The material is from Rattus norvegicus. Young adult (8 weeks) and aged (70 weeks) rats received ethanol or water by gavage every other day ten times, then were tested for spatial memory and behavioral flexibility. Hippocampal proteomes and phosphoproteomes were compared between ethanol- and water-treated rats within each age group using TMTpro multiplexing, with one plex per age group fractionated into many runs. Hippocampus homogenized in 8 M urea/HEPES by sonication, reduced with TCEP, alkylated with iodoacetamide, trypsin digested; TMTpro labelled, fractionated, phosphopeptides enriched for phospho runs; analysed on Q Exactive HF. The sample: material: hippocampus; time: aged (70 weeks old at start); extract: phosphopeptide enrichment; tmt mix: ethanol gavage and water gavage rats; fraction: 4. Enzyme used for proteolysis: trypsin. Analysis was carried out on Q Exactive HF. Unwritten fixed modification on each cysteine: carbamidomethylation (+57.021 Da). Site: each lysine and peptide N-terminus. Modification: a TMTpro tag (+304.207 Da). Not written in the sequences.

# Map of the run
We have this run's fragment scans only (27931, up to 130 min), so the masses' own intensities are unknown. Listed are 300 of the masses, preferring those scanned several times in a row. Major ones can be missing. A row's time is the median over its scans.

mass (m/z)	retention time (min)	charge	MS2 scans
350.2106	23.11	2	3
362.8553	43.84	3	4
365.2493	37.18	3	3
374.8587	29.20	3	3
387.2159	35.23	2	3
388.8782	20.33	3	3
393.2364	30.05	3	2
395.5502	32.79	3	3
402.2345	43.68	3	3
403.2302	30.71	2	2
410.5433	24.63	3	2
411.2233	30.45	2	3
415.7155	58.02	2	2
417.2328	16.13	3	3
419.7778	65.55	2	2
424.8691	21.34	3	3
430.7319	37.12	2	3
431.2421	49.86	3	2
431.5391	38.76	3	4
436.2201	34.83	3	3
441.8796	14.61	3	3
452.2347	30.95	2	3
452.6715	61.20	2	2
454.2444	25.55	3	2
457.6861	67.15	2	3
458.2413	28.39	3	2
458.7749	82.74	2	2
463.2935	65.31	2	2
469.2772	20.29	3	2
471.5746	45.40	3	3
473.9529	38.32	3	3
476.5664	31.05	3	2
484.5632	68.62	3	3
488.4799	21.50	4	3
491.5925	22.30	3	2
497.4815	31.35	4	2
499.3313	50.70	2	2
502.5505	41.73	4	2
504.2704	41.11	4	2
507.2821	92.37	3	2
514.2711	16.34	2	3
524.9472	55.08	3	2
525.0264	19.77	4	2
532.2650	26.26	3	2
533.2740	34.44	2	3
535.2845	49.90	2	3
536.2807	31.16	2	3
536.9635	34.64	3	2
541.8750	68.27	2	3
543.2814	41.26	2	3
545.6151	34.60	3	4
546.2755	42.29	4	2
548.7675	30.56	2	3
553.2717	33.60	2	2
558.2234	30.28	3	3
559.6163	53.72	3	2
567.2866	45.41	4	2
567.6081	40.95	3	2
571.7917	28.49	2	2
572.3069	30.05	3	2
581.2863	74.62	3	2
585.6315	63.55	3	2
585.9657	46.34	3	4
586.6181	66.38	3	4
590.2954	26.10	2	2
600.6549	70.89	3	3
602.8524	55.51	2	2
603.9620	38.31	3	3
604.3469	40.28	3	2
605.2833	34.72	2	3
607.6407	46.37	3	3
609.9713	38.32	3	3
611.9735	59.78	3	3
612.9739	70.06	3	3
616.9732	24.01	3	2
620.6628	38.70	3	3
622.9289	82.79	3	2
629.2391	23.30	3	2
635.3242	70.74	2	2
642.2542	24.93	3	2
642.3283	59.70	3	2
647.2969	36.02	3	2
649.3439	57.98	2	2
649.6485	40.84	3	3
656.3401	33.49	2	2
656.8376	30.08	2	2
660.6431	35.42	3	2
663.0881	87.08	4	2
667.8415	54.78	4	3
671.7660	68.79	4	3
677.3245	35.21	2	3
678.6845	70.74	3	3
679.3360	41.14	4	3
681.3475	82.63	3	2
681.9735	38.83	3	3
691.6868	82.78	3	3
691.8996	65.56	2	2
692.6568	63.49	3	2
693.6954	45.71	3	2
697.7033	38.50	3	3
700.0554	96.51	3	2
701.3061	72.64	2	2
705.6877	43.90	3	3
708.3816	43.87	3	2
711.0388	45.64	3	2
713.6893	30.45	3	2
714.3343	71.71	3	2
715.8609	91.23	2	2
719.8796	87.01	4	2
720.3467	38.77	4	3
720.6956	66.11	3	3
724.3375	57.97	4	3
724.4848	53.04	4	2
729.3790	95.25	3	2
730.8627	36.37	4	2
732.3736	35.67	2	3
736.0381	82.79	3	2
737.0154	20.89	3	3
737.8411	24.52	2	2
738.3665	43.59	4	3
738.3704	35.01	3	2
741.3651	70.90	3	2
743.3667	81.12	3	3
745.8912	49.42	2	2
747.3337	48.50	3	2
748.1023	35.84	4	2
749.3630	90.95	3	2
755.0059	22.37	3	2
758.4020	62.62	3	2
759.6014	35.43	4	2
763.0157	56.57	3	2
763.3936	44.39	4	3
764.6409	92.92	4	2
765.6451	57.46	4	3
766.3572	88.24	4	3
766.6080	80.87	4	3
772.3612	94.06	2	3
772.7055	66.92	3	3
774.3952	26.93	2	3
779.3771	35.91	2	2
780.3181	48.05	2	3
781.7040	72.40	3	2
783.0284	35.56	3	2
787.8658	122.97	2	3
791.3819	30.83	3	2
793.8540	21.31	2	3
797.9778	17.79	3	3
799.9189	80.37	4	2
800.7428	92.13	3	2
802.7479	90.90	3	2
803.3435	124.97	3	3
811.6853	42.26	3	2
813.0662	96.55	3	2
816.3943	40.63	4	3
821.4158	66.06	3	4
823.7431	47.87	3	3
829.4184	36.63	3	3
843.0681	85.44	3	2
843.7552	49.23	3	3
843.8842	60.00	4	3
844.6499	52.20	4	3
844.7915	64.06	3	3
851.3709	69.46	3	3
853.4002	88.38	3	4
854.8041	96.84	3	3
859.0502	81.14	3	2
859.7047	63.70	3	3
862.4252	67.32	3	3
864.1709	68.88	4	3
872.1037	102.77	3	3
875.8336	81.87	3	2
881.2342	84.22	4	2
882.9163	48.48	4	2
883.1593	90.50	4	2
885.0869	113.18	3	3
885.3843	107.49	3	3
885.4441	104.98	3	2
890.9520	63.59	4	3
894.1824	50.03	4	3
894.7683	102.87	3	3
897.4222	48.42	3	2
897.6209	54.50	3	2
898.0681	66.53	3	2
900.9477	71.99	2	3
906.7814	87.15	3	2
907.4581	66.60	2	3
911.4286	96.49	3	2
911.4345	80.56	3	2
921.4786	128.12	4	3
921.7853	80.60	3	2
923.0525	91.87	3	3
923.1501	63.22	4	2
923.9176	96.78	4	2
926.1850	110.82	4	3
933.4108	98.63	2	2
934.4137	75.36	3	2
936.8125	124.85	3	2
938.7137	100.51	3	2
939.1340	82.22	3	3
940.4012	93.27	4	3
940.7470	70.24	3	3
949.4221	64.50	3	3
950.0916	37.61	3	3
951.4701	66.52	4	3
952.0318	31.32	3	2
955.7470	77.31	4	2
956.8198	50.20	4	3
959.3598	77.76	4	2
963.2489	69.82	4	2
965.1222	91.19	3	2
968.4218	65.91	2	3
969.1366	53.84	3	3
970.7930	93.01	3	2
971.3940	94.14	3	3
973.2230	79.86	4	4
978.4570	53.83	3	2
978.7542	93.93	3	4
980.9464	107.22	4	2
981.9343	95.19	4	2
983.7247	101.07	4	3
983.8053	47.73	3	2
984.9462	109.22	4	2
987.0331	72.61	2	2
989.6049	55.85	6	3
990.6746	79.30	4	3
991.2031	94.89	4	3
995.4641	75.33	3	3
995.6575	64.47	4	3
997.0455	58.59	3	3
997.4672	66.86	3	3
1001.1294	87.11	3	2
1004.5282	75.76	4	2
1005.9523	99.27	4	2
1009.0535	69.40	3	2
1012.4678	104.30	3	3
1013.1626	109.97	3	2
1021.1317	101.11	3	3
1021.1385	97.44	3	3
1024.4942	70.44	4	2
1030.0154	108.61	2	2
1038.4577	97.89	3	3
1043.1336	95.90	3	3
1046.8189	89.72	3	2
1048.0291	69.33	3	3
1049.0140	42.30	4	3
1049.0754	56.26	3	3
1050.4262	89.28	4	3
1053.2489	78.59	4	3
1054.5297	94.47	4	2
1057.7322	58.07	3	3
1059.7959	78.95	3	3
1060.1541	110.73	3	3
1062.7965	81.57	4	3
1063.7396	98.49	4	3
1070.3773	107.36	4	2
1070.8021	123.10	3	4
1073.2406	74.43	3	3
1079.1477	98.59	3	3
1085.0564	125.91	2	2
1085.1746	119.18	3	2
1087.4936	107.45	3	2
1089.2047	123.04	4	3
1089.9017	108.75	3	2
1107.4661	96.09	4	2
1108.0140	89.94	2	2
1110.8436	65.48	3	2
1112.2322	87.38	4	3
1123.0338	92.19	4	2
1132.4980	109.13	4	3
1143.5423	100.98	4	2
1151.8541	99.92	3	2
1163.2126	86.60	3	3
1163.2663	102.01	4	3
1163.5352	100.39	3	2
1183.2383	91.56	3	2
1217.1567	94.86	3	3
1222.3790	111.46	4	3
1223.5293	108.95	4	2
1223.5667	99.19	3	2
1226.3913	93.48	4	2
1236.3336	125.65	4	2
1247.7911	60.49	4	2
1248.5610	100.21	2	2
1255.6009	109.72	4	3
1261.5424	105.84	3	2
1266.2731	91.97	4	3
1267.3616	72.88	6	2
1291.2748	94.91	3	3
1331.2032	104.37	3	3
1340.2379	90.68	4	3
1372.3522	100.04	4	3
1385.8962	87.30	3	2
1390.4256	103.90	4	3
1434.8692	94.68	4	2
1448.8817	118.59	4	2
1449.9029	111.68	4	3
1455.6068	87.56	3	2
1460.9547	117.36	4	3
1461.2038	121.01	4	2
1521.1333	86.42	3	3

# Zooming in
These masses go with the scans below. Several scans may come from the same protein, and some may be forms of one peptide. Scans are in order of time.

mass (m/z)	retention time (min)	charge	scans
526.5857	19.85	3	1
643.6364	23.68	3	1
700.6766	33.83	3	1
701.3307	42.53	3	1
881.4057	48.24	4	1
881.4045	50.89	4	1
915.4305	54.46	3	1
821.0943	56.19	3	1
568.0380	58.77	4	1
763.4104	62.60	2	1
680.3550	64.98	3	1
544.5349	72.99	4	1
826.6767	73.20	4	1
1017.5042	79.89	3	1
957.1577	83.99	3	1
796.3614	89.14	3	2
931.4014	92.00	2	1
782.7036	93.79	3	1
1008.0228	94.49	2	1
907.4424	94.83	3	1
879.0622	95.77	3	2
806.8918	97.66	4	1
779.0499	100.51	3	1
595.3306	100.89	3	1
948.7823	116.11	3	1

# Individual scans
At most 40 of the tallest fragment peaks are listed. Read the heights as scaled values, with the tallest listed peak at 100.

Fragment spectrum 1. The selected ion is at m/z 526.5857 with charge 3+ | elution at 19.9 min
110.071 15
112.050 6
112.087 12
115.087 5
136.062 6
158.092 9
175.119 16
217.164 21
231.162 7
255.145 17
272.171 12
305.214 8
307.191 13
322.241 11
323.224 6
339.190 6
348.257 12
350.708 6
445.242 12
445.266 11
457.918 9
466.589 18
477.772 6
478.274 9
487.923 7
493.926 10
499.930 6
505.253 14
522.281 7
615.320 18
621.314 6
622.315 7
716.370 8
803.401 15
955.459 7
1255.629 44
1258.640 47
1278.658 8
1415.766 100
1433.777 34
Top hit: RM(ox)S(ph)STGGQTPR
Chance of being right: 0.99
From: Protein IWS1 homolog (Iws1, Q3SWT4)
Labelled peaks:
- 112.087: immonium R-NH3
- 158.092: y1-NH3
- 175.119: y1
- 231.162: b1²⁺
- 255.145: y2-NH3
- 272.171: y2
- 305.214: tag ion
- 339.190: b3-H3PO4²⁺
- 493.926: precursor-H3PO4³⁺
- 505.253: precursor-CH4SO³⁺
- 615.320: y6
- 716.370: y7
- 803.401: y8

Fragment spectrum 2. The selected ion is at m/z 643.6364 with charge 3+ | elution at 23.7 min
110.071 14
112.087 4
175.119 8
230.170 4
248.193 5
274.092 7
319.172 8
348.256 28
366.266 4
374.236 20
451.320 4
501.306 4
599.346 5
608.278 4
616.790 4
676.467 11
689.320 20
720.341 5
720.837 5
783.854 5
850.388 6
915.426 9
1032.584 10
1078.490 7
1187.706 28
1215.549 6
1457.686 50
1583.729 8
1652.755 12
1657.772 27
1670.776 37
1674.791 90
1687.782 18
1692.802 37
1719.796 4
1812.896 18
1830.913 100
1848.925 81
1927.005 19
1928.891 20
Top hit: S(ph)PQHYSRPGSESGR
Chance of being right: 0.90
From: Actin-binding LIM protein 2 (Ablim2, Q6KC51)
Labelled peaks:
- 110.071: immonium H
- 112.087: immonium R-NH3
- 175.119: y1
- 319.172: y3
- 599.346: b3-H3PO4
- 608.278: y11-NH3²⁺
- 616.790: y11²⁺
- 689.320: y7
- 720.341: y13-H2O²⁺
- 720.837: y13-NH3²⁺
- 915.426: y9-NH3
- 1078.490: y10-NH3
- 1215.549: y11-NH3
- 1457.686: y13
- 1928.891: precursor

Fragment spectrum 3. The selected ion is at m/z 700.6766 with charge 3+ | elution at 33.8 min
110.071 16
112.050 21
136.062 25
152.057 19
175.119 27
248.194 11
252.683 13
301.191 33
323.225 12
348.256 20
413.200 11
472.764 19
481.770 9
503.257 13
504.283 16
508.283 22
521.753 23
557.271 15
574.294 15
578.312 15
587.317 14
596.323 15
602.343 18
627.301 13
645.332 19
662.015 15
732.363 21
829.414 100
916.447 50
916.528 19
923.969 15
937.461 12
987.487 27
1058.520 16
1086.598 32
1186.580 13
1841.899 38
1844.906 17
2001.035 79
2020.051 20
Top hit: RAS(ph)GSAGAAASPSAAAAGER
Chance of being right: 0.90
Also possible: RASGS(ph)AGAAASPSAAAAGER (prob. 0.10)
These differ only in where the modification sits.
From: Stromal interaction molecule 2 (Stim2, A0A8I6A6S4)
Labelled peaks under the best match:
- 175.119: y1
- 301.191: b3-H3PO4²⁺
- 413.200: b5-H2O²⁺
- 472.764: b8-H3PO4²⁺
- 503.257: y5
- 508.283: b9-H3PO4²⁺
- 521.753: b8²⁺
- 557.271: b9²⁺
- 574.294: y6
- 587.317: b11-H3PO4²⁺
- 627.301: b11-H2O²⁺
- 645.332: y7
- 732.363: y8
- 829.414: y9
- 916.447: y10
- 987.487: y11
- 1058.520: y12
- 1086.598: b10-H3PO4
- 1186.580: y14

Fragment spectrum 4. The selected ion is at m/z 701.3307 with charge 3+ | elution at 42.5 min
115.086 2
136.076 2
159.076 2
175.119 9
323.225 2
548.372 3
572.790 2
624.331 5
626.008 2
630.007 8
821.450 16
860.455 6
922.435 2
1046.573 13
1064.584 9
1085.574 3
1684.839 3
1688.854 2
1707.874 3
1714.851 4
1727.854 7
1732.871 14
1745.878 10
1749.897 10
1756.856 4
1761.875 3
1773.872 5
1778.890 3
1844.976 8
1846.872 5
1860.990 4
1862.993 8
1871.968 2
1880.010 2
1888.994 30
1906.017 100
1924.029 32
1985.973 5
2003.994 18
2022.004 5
Top hit: RNS(ph)TDS(ph)RPVSVTYR
Chance of being right: 0.45
Also possible: RNST(ph)DS(ph)RPVSVTYR (prob. 0.15)
These differ only in where the modification sits.
From: WD repeat domain 20 (Wdr20, A0A8I6A891), if the peptide is right
Labelled peaks under the best match:
- 136.076: immonium Y
- 175.119: y1
- 572.790: y9²⁺
- 821.450: y7
- 860.455: b5-H3PO4
- 1046.573: y9-H3PO4

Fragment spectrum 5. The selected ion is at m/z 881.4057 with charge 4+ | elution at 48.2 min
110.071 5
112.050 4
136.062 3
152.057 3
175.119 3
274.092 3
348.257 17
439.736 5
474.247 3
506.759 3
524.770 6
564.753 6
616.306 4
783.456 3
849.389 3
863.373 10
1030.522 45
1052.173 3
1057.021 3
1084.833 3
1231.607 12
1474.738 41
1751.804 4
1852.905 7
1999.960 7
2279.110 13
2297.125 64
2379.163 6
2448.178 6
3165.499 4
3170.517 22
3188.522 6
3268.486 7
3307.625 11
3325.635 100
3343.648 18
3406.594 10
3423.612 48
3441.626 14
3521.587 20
Top hit: GSESGRS(ph)T(ph)PSLSVHSDSRPPSSTYQQAPR
Chance of being right: 0.60
Also possible: GS(ph)ESGRST(ph)PSLSVHSDSRPPSSTYQQAPR (prob. 0.10); GSESGRS(ph)TPS(ph)LSVHSDSRPPSSTYQQAPR (prob. 0.05); GSES(ph)GRST(ph)PSLSVHSDSRPPSSTYQQAPR (prob. 0.05)
These differ only in where the modification sits.
From: Actin-binding LIM protein 2 (Ablim2, Q6KC51)
Labelled peaks under the best match:
- 110.071: immonium H
- 175.119: y1
- 439.736: b6²⁺
- 474.247: b7-H3PO4²⁺
- 564.753: b8-H3PO4²⁺
- 616.306: y11²⁺
- 1057.021: y19²⁺
- 1231.607: y11
- 1474.738: y13
- 1999.960: y18
- 2279.110: y21-H2O
- 2297.125: y21

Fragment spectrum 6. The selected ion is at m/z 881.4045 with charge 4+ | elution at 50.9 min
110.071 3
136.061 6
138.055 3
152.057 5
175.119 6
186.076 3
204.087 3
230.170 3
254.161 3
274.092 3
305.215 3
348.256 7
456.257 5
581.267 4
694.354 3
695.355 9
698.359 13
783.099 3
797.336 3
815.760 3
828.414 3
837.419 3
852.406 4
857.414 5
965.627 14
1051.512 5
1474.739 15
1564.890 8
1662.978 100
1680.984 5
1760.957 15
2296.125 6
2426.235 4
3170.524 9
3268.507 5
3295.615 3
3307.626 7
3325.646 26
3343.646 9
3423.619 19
Top hit: no confident match

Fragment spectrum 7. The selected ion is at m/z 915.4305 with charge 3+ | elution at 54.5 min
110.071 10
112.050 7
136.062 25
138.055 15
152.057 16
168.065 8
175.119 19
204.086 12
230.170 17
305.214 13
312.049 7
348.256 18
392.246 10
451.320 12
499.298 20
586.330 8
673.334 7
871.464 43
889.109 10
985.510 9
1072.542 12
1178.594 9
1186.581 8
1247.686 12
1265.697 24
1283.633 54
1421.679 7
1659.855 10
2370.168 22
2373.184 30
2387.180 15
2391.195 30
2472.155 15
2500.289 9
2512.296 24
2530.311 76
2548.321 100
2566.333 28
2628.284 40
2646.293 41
Top hit: SS(ph)SKESS(ph)PNSNPSTSPGGIR
Chance of being right: 0.30
Also possible: SSS(ph)KESS(ph)PNSNPSTSPGGIR (prob. 0.25); SSSKES(ph)S(ph)PNSNPSTSPGGIR (prob. 0.15); SS(ph)SKES(ph)SPNSNPSTSPGGIR (prob. 0.05)
These differ only in where the modification sits.
From: Protein kinase AMP-activated non-catalytic subunit gamma 2 (Prkag2, A0A140UHX4), if the peptide is right
Labelled peaks under the best match:
- 175.119: y1
- 305.214: tag ion
- 392.246: b1
- 499.298: y5
- 586.330: y6
- 871.464: y9
- 985.510: y10
- 1072.542: y11
- 1186.581: y12
- 1283.633: y13

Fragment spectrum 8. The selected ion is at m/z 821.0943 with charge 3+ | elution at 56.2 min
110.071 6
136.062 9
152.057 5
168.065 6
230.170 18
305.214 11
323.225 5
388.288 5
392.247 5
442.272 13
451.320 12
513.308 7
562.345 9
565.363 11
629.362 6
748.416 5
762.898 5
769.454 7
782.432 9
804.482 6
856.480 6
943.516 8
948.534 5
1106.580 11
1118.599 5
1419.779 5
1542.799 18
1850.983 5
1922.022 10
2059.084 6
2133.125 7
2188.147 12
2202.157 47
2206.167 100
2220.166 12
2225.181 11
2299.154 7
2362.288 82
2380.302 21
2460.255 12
Top hit: HAS(ph)QKDYSSGFGGK
Chance of being right: 0.99
From: Src substrate cortactin (Cttn, Q66HL2)
Labelled peaks:
- 110.071: immonium H
- 305.214: tag ion
- 442.272: b1
- 451.320: y1
- 513.308: b2
- 565.363: y3
- 629.362: b6-H3PO4²⁺
- 769.454: y5
- 856.480: y6
- 943.516: y7
- 1106.580: y8
- 1850.983: y12-H3PO4
- 1922.022: y13-H3PO4

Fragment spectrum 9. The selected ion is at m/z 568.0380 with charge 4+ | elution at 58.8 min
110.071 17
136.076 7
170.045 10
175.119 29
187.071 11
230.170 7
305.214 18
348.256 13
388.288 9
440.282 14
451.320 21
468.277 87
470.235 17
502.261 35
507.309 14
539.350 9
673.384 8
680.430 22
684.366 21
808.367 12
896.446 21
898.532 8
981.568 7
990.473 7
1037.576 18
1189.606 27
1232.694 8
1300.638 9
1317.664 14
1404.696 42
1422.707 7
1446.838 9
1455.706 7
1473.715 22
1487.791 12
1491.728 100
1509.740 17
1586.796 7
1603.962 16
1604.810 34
Top hit: YVLSSQHRPDIS(ph)PTER
Chance of being right: 0.99
From: Afadin (Afdn, O35889)
Labelled peaks:
- 110.071: immonium H
- 136.076: immonium Y
- 175.119: y1
- 305.214: tag ion
- 440.282: a1
- 468.277: b1
- 502.261: y4
- 539.350: a2
- 680.430: b3
- 684.366: y6-H3PO4
- 896.446: y8-H3PO4
- 1189.606: y10-H3PO4
- 1317.664: y11-H3PO4
- 1404.696: y12-H3PO4
- 1487.791: b10
- 1491.728: y13-H3PO4
- 1604.810: y14-H3PO4

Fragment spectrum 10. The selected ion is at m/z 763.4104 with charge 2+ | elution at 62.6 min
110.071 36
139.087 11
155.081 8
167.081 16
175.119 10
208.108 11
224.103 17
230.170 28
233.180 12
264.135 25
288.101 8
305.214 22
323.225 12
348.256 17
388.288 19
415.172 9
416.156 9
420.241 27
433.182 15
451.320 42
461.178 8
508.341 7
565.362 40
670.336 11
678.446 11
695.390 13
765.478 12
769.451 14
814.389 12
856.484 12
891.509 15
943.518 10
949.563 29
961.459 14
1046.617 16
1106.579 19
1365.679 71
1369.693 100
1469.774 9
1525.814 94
Against scan 8, this peptide measures about 935.45 Da lighter. Shared peaks include that scan's y1, y3, y5, y6, y7 and y8.
Top hit: DYSSGFGGK
Chance of being right: 0.99
From: Src substrate cortactin (Cttn, Q66HL2)
Labelled peaks:
- 305.214: tag ion
- 420.241: b1
- 451.320: y1
- 508.341: y2
- 565.362: y3
- 670.336: b3
- 769.451: y5
- 814.389: b5
- 856.484: y6
- 943.518: y7
- 961.459: b6
- 1106.579: y8
- 1525.814: precursor

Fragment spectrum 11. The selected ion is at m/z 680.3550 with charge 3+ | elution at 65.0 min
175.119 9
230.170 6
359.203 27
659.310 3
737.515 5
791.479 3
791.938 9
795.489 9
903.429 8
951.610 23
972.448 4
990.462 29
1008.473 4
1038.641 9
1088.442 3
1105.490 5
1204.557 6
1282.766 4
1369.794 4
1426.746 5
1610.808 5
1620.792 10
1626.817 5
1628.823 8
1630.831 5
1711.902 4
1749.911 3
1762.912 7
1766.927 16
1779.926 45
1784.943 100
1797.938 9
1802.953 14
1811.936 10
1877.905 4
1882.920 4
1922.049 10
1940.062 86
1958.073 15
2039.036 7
Top hit: KVDSPFSSGS(ph)PSR
Chance of being right: 0.80
Also possible: KVDSPFSS(ph)GSPSR (prob. 0.15)
These differ only in where the modification sits.
From: Protein kinase AMP-activated non-catalytic subunit gamma 2 (Prkag2, A0A140UHX4)
Labelled peaks under the best match:
- 175.119: y1
- 359.203: y3
- 659.310: y7-H3PO4
- 737.515: b1
- 791.938: b10-H3PO4²⁺
- 903.429: y9-H3PO4
- 951.610: b3
- 990.462: y10-H3PO4
- 1038.641: b4
- 1088.442: y10
- 1105.490: y11-H3PO4
- 1204.557: y12-H3PO4
- 1282.766: b6
- 1369.794: b7
- 2039.036: precursor

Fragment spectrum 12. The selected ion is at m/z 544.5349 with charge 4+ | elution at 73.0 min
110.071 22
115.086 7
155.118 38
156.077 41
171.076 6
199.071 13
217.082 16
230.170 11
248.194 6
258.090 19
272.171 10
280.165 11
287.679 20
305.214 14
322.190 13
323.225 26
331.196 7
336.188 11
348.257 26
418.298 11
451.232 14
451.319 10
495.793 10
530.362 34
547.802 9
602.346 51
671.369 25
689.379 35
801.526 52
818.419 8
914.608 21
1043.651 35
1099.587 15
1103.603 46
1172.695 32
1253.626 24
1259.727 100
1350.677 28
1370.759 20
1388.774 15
Top hit: IS(ph)DSESEELPKPR
Chance of being right: 0.85
Also possible: ISDS(ph)ESEELPKPR (prob. 0.10)
These differ only in where the modification sits.
From: Protein IWS1 homolog (Iws1, Q3SWT4)
Labelled peaks under the best match:
- 199.071: internal-SE-H2O
- 217.082: internal-SE
- 272.171: y2
- 305.214: tag ion
- 418.298: b1
- 530.362: internal-PK
- 602.346: b3-H3PO4
- 689.379: b4-H3PO4
- 801.526: y4
- 818.419: b5-H3PO4
- 914.608: y5
- 1043.651: y6
- 1172.695: y7
- 1259.727: y8
- 1370.759: y9-H2O
- 1388.774: y9

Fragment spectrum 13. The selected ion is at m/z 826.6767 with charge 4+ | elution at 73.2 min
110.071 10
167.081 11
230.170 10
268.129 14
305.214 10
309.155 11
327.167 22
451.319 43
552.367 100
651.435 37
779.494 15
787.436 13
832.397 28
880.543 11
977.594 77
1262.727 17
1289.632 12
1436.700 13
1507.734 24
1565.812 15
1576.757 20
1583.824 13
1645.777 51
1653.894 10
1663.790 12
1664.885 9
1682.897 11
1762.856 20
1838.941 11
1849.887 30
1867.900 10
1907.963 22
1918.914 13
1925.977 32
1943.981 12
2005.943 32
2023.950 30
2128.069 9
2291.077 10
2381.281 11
Top hit: RQS(ph)EPHGLFASSVSSSPSTPTQVTK
Chance of being right: 0.95
From: a variant or close relative of Protein kinase AMP-activated non-catalytic subunit gamma 2 (Prkag2, A0A140UHX4)
Labelled peaks:
- 110.071: immonium H
- 305.214: tag ion
- 309.155: internal-PTQ-H2O
- 327.167: internal-PTQ
- 451.319: y1
- 552.367: y2
- 651.435: y3
- 779.494: y4
- 787.436: b4-H3PO4
- 832.397: b12-H2O²⁺
- 880.543: y5
- 977.594: y6
- 1262.727: y9
- 1289.632: b8
- 1436.700: b9
- 1507.734: b10
- 1576.757: b11-H2O
- 1583.824: b12-H3PO4
- 1663.790: b12-H2O
- 1682.897: b13-H3PO4
- 1762.856: b13-H2O
- 1849.887: b14-H2O
- 1867.900: b14
- 1943.981: b16-H3PO4
- 2023.950: b16-H2O
- 2128.069: b18-H3PO4

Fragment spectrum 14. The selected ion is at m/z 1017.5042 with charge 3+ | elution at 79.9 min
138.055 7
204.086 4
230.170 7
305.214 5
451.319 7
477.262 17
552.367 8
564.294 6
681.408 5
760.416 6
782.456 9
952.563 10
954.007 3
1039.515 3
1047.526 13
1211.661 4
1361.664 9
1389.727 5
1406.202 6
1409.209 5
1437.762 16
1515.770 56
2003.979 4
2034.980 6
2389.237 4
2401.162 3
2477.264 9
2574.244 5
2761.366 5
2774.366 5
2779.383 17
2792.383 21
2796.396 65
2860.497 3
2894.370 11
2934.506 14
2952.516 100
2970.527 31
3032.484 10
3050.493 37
Top hit: GDSPVTADVSRGS(ph)PECVGLTETK
Chance of being right: 0.98
From: Stromal interaction molecule 2 (Stim2, A0A8I6A6S4)
Labelled peaks:
- 305.214: tag ion
- 451.319: y1
- 477.262: b2
- 552.367: y2
- 564.294: b3
- 681.408: y3
- 760.416: b5
- 782.456: y4
- 952.563: y6
- 1047.526: b8
- 1211.661: y8
- 1389.727: b11
- 1437.762: y10
- 1515.770: b13-H3PO4
- 2003.979: y15
- 2389.237: y20-H3PO4
- 2401.162: b21-H3PO4
- 2574.244: y21
- 3050.493: precursor

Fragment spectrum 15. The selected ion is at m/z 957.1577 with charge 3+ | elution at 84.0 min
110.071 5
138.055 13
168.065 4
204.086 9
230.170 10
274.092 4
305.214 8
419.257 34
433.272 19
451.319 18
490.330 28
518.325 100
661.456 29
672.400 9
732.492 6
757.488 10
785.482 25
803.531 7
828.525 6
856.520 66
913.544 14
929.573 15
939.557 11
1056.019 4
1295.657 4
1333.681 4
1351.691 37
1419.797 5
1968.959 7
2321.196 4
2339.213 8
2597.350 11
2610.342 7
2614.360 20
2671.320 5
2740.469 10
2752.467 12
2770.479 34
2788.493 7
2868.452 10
Top hit: QPAEDRPPSS(ph)PIYEDAAPLK
Chance of being right: 0.75
Also possible: QPAEDRPPS(ph)SPIYEDAAPLK (prob. 0.15)
These differ only in where the modification sits.
From: Src substrate cortactin (Cttn, Q66HL2)
Labelled peaks under the best match:
- 305.214: tag ion
- 433.272: b1
- 451.319: y1
- 661.456: y3
- 732.492: y4
- 803.531: y5
- 1056.019: b17-H3PO4²⁺
- 1351.691: b10-H3PO4
- 1968.959: b15-H3PO4
- 2339.213: y19-H3PO4

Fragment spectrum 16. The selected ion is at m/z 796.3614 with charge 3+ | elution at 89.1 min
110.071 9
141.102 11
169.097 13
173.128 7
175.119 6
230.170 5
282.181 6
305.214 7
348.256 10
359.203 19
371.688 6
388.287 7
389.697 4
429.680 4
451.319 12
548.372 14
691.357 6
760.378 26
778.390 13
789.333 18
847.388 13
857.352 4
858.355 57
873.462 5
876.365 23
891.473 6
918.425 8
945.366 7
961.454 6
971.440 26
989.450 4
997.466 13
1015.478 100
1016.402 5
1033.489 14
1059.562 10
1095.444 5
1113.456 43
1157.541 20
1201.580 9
Top hit: TS(ph)SESIVSVPASSTSGS(ph)PSR
Chance of being right: 0.55
Also possible: TSS(ph)ESIVSVPASSTSGS(ph)PSR (prob. 0.20); T(ph)SSESIVSVPASSTSGS(ph)PSR (prob. 0.10)
These differ only in where the modification sits.
From: Actin-binding LIM protein 2 (Ablim2, Q6KC51)
Labelled peaks under the best match:
- 141.102: internal-PA-CO
- 169.097: internal-PA
- 175.119: y1
- 305.214: tag ion
- 359.203: y3
- 691.357: b4-H3PO4
- 778.390: b5-H3PO4
- 789.333: b4
- 847.388: y9-H3PO4
- 858.355: b5-H2O
- 876.365: b5
- 891.473: b6-H3PO4
- 918.425: y10-H3PO4
- 945.366: y9
- 961.454: a6
- 971.440: b6-H2O
- 989.450: b6
- 1015.478: y11-H3PO4
- 1016.402: y10
- 1095.444: y11-H2O
- 1113.456: y11
- 1157.541: b8-H2O
- 1201.580: y13-H3PO4

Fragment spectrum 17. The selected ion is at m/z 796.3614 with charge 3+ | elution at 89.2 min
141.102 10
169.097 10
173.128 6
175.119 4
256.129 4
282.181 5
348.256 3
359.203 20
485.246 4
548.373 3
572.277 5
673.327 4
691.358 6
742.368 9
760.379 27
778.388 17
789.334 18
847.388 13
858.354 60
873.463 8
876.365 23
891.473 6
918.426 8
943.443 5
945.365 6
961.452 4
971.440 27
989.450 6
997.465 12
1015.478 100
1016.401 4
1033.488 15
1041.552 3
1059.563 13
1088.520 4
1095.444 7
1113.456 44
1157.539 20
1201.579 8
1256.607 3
Top hit: TS(ph)SESIVSVPASSTSGS(ph)PSR
Chance of being right: 0.55
Also possible: TSS(ph)ESIVSVPASSTSGS(ph)PSR (prob. 0.25); T(ph)SSESIVSVPASSTSGS(ph)PSR (prob. 0.10)
These differ only in where the modification sits.
From: Actin-binding LIM protein 2 (Ablim2, Q6KC51)
Labelled peaks under the best match:
- 141.102: internal-PA-CO
- 169.097: internal-PA
- 175.119: y1
- 256.129: internal-PAS
- 359.203: y3
- 485.246: y5-H3PO4
- 572.277: y6-H3PO4
- 673.327: y7-H3PO4
- 691.358: b4-H3PO4
- 778.388: b5-H3PO4
- 789.334: b4
- 847.388: y9-H3PO4
- 858.354: b5-H2O
- 876.365: b5
- 891.473: b6-H3PO4
- 918.426: y10-H3PO4
- 945.365: y9
- 961.452: a6
- 971.440: b6-H2O
- 989.450: b6
- 1015.478: y11-H3PO4
- 1016.401: y10
- 1088.520: b7
- 1095.444: y11-H2O
- 1113.456: y11
- 1157.539: b8-H2O
- 1201.579: y13-H3PO4
- 1256.607: b9-H2O

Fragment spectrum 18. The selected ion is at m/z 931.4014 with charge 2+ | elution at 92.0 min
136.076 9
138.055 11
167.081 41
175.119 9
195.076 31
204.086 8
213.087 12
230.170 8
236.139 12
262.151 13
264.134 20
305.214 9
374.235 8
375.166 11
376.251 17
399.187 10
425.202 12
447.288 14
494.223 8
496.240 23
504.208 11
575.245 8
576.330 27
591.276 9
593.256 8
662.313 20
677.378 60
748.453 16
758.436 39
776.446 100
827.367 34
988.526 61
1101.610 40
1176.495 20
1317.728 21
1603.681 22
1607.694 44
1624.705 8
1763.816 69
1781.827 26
Top hit: S(ph)VDAYDSYWESR
Chance of being right: 0.80
Also possible: SVDAY(ph)DSYWESR (prob. 0.10)
These differ only in where the modification sits.
From: Spermatogenesis-associated protein 2 (Spata2, Q66HP6)
Labelled peaks under the best match:
- 136.076: immonium Y
- 175.119: y1
- 262.151: y2
- 305.214: tag ion
- 827.367: y6
- 1176.495: y9

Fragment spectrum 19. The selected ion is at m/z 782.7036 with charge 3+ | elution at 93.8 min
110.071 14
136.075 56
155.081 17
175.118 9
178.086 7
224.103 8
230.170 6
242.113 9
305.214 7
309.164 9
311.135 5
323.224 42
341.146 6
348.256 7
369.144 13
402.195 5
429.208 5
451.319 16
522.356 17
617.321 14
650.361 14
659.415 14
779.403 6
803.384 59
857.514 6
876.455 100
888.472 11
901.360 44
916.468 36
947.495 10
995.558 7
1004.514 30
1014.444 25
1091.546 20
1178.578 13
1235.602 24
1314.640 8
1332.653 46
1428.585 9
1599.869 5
Top hit: S(ph)QDADLPGSSGAPENLTFR
Chance of being right: 0.99
From: Afadin (Afdn, O35889)
Labelled peaks:
- 155.081: internal-PG
- 175.118: y1
- 224.103: internal-PGS-H2O
- 242.113: internal-PGS
- 305.214: tag ion
- 341.146: internal-PEN
- 617.321: b3-H3PO4
- 650.361: y5
- 779.403: y6
- 803.384: b5-H3PO4
- 876.455: y7
- 901.360: b5
- 916.468: b6-H3PO4
- 947.495: y8
- 1004.514: y9
- 1014.444: b6
- 1091.546: y10
- 1178.578: y11
- 1235.602: y12
- 1314.640: y13-H2O
- 1332.653: y13

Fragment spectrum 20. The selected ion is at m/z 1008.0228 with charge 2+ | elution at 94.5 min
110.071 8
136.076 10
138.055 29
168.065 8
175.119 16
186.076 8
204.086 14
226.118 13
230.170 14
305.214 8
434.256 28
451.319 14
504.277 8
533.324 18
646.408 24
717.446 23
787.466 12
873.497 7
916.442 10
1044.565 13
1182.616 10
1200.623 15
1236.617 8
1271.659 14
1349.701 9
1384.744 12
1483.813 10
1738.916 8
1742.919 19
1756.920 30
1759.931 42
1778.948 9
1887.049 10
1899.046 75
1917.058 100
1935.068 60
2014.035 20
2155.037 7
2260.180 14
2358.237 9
Top hit: EVLASS(ph)QEALVVTER
Chance of being right: 0.75
Also possible: EVLAS(ph)SQEALVVTER (prob. 0.25)
These differ only in where the modification sits.
From: Gremlin (Grem2, D3ZXD0)
Labelled peaks under the best match:
- 175.119: y1
- 305.214: tag ion
- 434.256: b1
- 504.277: y4
- 533.324: b2
- 646.408: b3
- 717.446: b4
- 787.466: y7
- 873.497: b6-H3PO4
- 1044.565: y9
- 1200.623: y11-H3PO4
- 1271.659: y12-H3PO4
- 1384.744: y13-H3PO4
- 1483.813: y14-H3PO4

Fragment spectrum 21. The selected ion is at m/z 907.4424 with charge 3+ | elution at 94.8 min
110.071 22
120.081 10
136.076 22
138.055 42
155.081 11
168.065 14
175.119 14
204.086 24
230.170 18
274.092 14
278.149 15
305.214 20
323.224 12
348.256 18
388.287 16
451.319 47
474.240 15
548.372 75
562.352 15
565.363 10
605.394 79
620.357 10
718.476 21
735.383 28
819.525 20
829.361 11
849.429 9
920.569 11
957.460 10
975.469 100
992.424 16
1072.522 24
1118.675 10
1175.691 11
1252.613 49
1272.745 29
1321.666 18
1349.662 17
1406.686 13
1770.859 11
Top hit: SEVDGGS(ph)GPPT(ph)PGPTTTLGPK
Chance of being right: 0.99
From: Snf2-related CREBBP activator protein (Srcap, A0A8I5ZYJ1)
Labelled peaks:
- 155.081: internal-GP
- 305.214: tag ion
- 451.319: y1
- 548.372: y2
- 605.394: y3
- 620.357: b3
- 718.476: y4
- 735.383: b4
- 819.525: y5
- 849.429: b6
- 920.569: y6
- 975.469: b8-H3PO4
- 1072.522: b9-H3PO4
- 1118.675: y8
- 1175.691: y9
- 1272.745: y10

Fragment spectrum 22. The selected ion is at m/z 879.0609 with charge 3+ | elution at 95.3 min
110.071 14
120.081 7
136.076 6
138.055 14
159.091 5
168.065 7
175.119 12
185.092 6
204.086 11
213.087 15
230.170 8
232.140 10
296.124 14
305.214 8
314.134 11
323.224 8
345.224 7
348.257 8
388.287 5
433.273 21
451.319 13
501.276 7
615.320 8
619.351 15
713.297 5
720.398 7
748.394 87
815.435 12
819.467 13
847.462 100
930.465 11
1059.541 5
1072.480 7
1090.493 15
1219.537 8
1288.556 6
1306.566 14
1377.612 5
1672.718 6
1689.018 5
Top hit: QWEVPDTASECDSLNSS(ph)IGR
Chance of being right: 0.60
Also possible: QWEVPDTASECDSLNS(ph)SIGR (prob. 0.40)
These differ only in where the modification sits.
From: Stromal interaction molecule 2 (Stim2, A0A8I6A6S4)
Labelled peaks under the best match:
- 159.091: immonium W
- 175.119: y1
- 185.092: internal-PD-CO
- 213.087: internal-PD
- 232.140: y2
- 296.124: internal-PDT-H2O
- 305.214: tag ion
- 314.134: internal-PDT
- 345.224: y3
- 433.273: b1
- 501.276: y5-H3PO4
- 615.320: y6-H3PO4
- 619.351: b2
- 713.297: y6
- 720.398: a3
- 748.394: b3
- 815.435: y8-H3PO4
- 819.467: a4
- 847.462: b4
- 930.465: y9-H3PO4
- 1059.541: b6
- 1090.493: y10-H3PO4
- 1219.537: y11-H3PO4
- 1306.566: y12-H3PO4
- 1377.612: y13-H3PO4

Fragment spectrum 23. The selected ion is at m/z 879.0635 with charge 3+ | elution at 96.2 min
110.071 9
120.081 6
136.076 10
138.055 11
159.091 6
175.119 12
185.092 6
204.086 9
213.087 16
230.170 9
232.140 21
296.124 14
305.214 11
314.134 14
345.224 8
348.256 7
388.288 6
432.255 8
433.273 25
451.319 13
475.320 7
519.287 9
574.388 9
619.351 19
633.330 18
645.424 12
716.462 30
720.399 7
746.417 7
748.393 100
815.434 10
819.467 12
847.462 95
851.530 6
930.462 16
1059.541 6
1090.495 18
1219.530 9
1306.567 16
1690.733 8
Top hit: QWEVPDTASECDS(ph)LNSSIGR
Chance of being right: 0.99
From: Stromal interaction molecule 2 (Stim2, A0A8I6A6S4)
Labelled peaks:
- 159.091: immonium W
- 175.119: y1
- 185.092: internal-PD-CO
- 213.087: internal-PD
- 232.140: y2
- 296.124: internal-PDT-H2O
- 305.214: tag ion
- 314.134: internal-PDT
- 345.224: y3
- 432.255: y4
- 433.273: b1
- 519.287: y5
- 619.351: b2
- 633.330: y6
- 720.399: a3
- 746.417: y7
- 748.393: b3
- 815.434: y8-H3PO4
- 819.467: a4
- 847.462: b4
- 930.462: y9-H3PO4
- 1059.541: b6
- 1090.495: y10-H3PO4
- 1219.530: y11-H3PO4
- 1306.567: y12-H3PO4
- 1690.733: y16-H3PO4

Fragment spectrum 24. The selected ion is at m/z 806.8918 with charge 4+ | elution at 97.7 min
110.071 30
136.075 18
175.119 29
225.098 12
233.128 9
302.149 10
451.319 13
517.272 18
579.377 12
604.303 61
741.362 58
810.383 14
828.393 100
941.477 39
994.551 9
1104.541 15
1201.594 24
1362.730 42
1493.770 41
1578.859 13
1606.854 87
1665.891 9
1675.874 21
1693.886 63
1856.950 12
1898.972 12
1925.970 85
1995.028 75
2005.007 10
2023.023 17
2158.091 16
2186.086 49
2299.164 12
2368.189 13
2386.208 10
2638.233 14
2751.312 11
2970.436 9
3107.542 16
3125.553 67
Top hit: AIYNIDRPDMISYS(ph)PYISHSAVGDR
Chance of being right: 0.95
From: Actin-binding LIM protein 2 (Ablim2, Q6KC51)
Labelled peaks:
- 110.071: immonium H
- 136.075: immonium Y
- 175.119: y1
- 225.098: internal-SH
- 517.272: y5
- 604.303: y6
- 741.362: y7
- 810.383: y8-H2O
- 828.393: y8
- 941.477: y9
- 994.551: b6
- 1104.541: y10
- 1201.594: y11
- 1362.730: b9
- 1493.770: b10
- 1578.859: a11
- 1606.854: b11
- 1665.891: a12
- 1675.874: b12-H2O
- 1693.886: b12
- 1856.950: b13
- 1925.970: b14-H3PO4
- 2023.023: b15-H3PO4
- 2186.086: b16-H3PO4
- 2299.164: b17-H3PO4
- 2386.208: b18-H3PO4
- 2638.233: y23-H3PO4
- 2751.312: y24-H3PO4

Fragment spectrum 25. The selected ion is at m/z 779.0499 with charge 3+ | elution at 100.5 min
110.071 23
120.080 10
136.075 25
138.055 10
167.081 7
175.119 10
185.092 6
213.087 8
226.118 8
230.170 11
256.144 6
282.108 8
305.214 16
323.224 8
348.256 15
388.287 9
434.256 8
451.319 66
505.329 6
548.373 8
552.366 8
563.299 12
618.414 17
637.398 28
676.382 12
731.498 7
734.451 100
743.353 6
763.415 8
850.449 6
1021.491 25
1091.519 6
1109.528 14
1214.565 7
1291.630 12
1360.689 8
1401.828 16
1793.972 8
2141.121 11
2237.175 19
Top hit: EELSSGDSLS(ph)PDPWK
Chance of being right: 0.95
From: Afadin (Afdn, O35889)
Labelled peaks:
- 185.092: internal-PD-CO
- 213.087: internal-PD
- 305.214: tag ion
- 434.256: b1
- 451.319: y1
- 563.299: b2
- 637.398: y2
- 676.382: b3
- 734.451: y3
- 743.353: y10²⁺
- 763.415: b4
- 850.449: b5
- 1091.519: b8-H2O
- 1109.528: b8
- 1291.630: b10-H3PO4

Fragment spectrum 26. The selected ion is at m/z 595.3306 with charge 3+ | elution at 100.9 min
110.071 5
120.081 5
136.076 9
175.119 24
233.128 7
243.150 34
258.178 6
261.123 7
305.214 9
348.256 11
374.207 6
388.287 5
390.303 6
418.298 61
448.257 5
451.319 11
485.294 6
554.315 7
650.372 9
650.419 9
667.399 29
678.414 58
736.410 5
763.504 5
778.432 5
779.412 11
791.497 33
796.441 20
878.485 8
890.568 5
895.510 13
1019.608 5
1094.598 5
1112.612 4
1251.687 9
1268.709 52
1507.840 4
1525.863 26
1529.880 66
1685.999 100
Top hit: LPYLVELS(ph)PGRR
Chance of being right: 0.99
From: Afadin (Afdn, O35889)
Labelled peaks:
- 136.076: immonium Y
- 175.119: y1
- 233.128: internal-PY-CO
- 243.150: y4²⁺
- 261.123: internal-PY
- 305.214: tag ion
- 374.207: internal-PYL
- 390.303: a1
- 418.298: b1
- 448.257: y8-H3PO4²⁺
- 485.294: y4
- 554.315: y5-H3PO4
- 650.419: a3
- 667.399: y6-H3PO4
- 678.414: b3
- 763.504: a4
- 791.497: b4
- 796.441: y7-H3PO4
- 890.568: b5
- 895.510: y8-H3PO4
- 1019.608: b6
- 1268.709: y11-H3PO4

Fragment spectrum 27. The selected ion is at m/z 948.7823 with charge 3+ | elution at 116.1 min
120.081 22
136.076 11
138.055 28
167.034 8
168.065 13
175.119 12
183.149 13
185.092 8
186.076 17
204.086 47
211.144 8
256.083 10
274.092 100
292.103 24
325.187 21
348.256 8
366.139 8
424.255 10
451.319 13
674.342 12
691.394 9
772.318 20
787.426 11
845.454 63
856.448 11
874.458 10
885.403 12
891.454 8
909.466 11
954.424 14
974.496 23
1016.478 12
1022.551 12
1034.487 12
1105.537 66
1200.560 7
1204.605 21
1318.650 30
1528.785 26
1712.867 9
Top hit: S(ph)ADNLSCPSPLNVMEPVTELMR
Chance of being right: 0.99
From: Sperm specific antigen 2 (Predicted) (Itprid2, A6HML6)
Labelled peaks:
- 175.119: y1
- 183.149: internal-PL-CO
- 185.092: internal-PS
- 211.144: internal-PL
- 325.187: internal-PLN
- 424.255: internal-PLNV
- 674.342: b4-H3PO4
- 772.318: b4
- 787.426: b5-H3PO4
- 845.454: y7
- 874.458: b6-H3PO4
- 885.403: b5
- 954.424: b6-H2O
- 974.496: y8
- 1034.487: b7-H3PO4
- 1105.537: y9
- 1204.605: y10
- 1318.650: y11
- 1528.785: y13
- 1712.867: y15

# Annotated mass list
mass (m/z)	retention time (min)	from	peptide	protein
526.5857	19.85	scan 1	RM(ox)S(ph)STGGQTPR	Iws1
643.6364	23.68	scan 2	S(ph)PQHYSRPGSESGR	Ablim2
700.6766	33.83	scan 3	RAS(ph)GSAGAAASPSAAAAGER (site uncertain)	Stim2
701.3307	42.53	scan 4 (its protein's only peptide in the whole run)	RNS(ph)TDS(ph)RPVSVTYR (only a guess)	Wdr20, if the peptide is right (rests on one peptide)
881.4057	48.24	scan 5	GSESGRS(ph)T(ph)PSLSVHSDSRPPSSTYQQAPR (site uncertain)	Ablim2
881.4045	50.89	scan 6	unknown	-
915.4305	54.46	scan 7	SS(ph)SKESS(ph)PNSNPSTSPGGIR (only a guess)	Prkag2, if the peptide is right
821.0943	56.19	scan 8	HAS(ph)QKDYSSGFGGK	Cttn
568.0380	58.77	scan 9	YVLSSQHRPDIS(ph)PTER	Afdn
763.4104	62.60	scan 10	DYSSGFGGK	Cttn
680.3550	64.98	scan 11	KVDSPFSSGS(ph)PSR (site uncertain)	Prkag2
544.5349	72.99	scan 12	IS(ph)DSESEELPKPR (site uncertain)	Iws1
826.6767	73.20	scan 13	RQS(ph)EPHGLFASSVSSSPSTPTQVTK	a variant or close relative of Prkag2
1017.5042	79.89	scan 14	GDSPVTADVSRGS(ph)PECVGLTETK	Stim2
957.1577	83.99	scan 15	QPAEDRPPSS(ph)PIYEDAAPLK (site uncertain)	Cttn
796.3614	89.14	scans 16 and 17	TS(ph)SESIVSVPASSTSGS(ph)PSR (site uncertain)	Ablim2
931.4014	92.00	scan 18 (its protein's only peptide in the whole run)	S(ph)VDAYDSYWESR (site uncertain)	Spata2 (rests on one peptide)
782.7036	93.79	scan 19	S(ph)QDADLPGSSGAPENLTFR	Afdn
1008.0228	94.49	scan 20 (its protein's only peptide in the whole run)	EVLASS(ph)QEALVVTER (site uncertain)	Grem2 (rests on one peptide)
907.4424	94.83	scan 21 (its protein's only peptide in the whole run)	SEVDGGS(ph)GPPT(ph)PGPTTTLGPK	Srcap (rests on one peptide)
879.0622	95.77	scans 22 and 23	QWEVPDTASECDS(ph)LNSSIGR	Stim2
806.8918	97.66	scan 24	AIYNIDRPDMISYS(ph)PYISHSAVGDR	Ablim2
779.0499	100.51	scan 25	EELSSGDSLS(ph)PDPWK	Afdn
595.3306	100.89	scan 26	LPYLVELS(ph)PGRR	Afdn
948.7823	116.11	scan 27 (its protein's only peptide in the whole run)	S(ph)ADNLSCPSPLNVMEPVTELMR	Itprid2 (rests on one peptide)

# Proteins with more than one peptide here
- Scans 1 and 12: 2 peptides of Protein IWS1 homolog (Iws1, Q3SWT4). These scans cover residues 182-194 and 663-673 of its 764 residues.
- Scans 2, 5, 16, 17 and 24: 4 peptides of Actin-binding LIM protein 2 (Ablim2, Q6KC51). These scans cover residues 278-297, 321-345 and 383-419 of its 612 residues.
- Scans 3, 14, 22 and 23: 3 peptides of Stromal interaction molecule 2 (Stim2, A0A8I6A6S4). These scans cover residues 92-111, 658-677 and 709-731 of its 817 residues.
- Scans 8, 10 and 15: 3 peptides of Src substrate cortactin (Cttn, Q66HL2). These scans cover residues 148-161 and 372-391 of its 509 residues.
- Scans 9, 19, 25 and 26: 4 peptides of Afadin (Afdn, O35889). These scans cover residues 384-395, 644-659, 1508-1522 and 1779-1797 of its 1829 residues.
- Scans 11 and 13: 2 peptides of Protein kinase AMP-activated non-catalytic subunit gamma 2 (Prkag2, A0A140UHX4) or of its close relatives. Scan 7 may belong here too.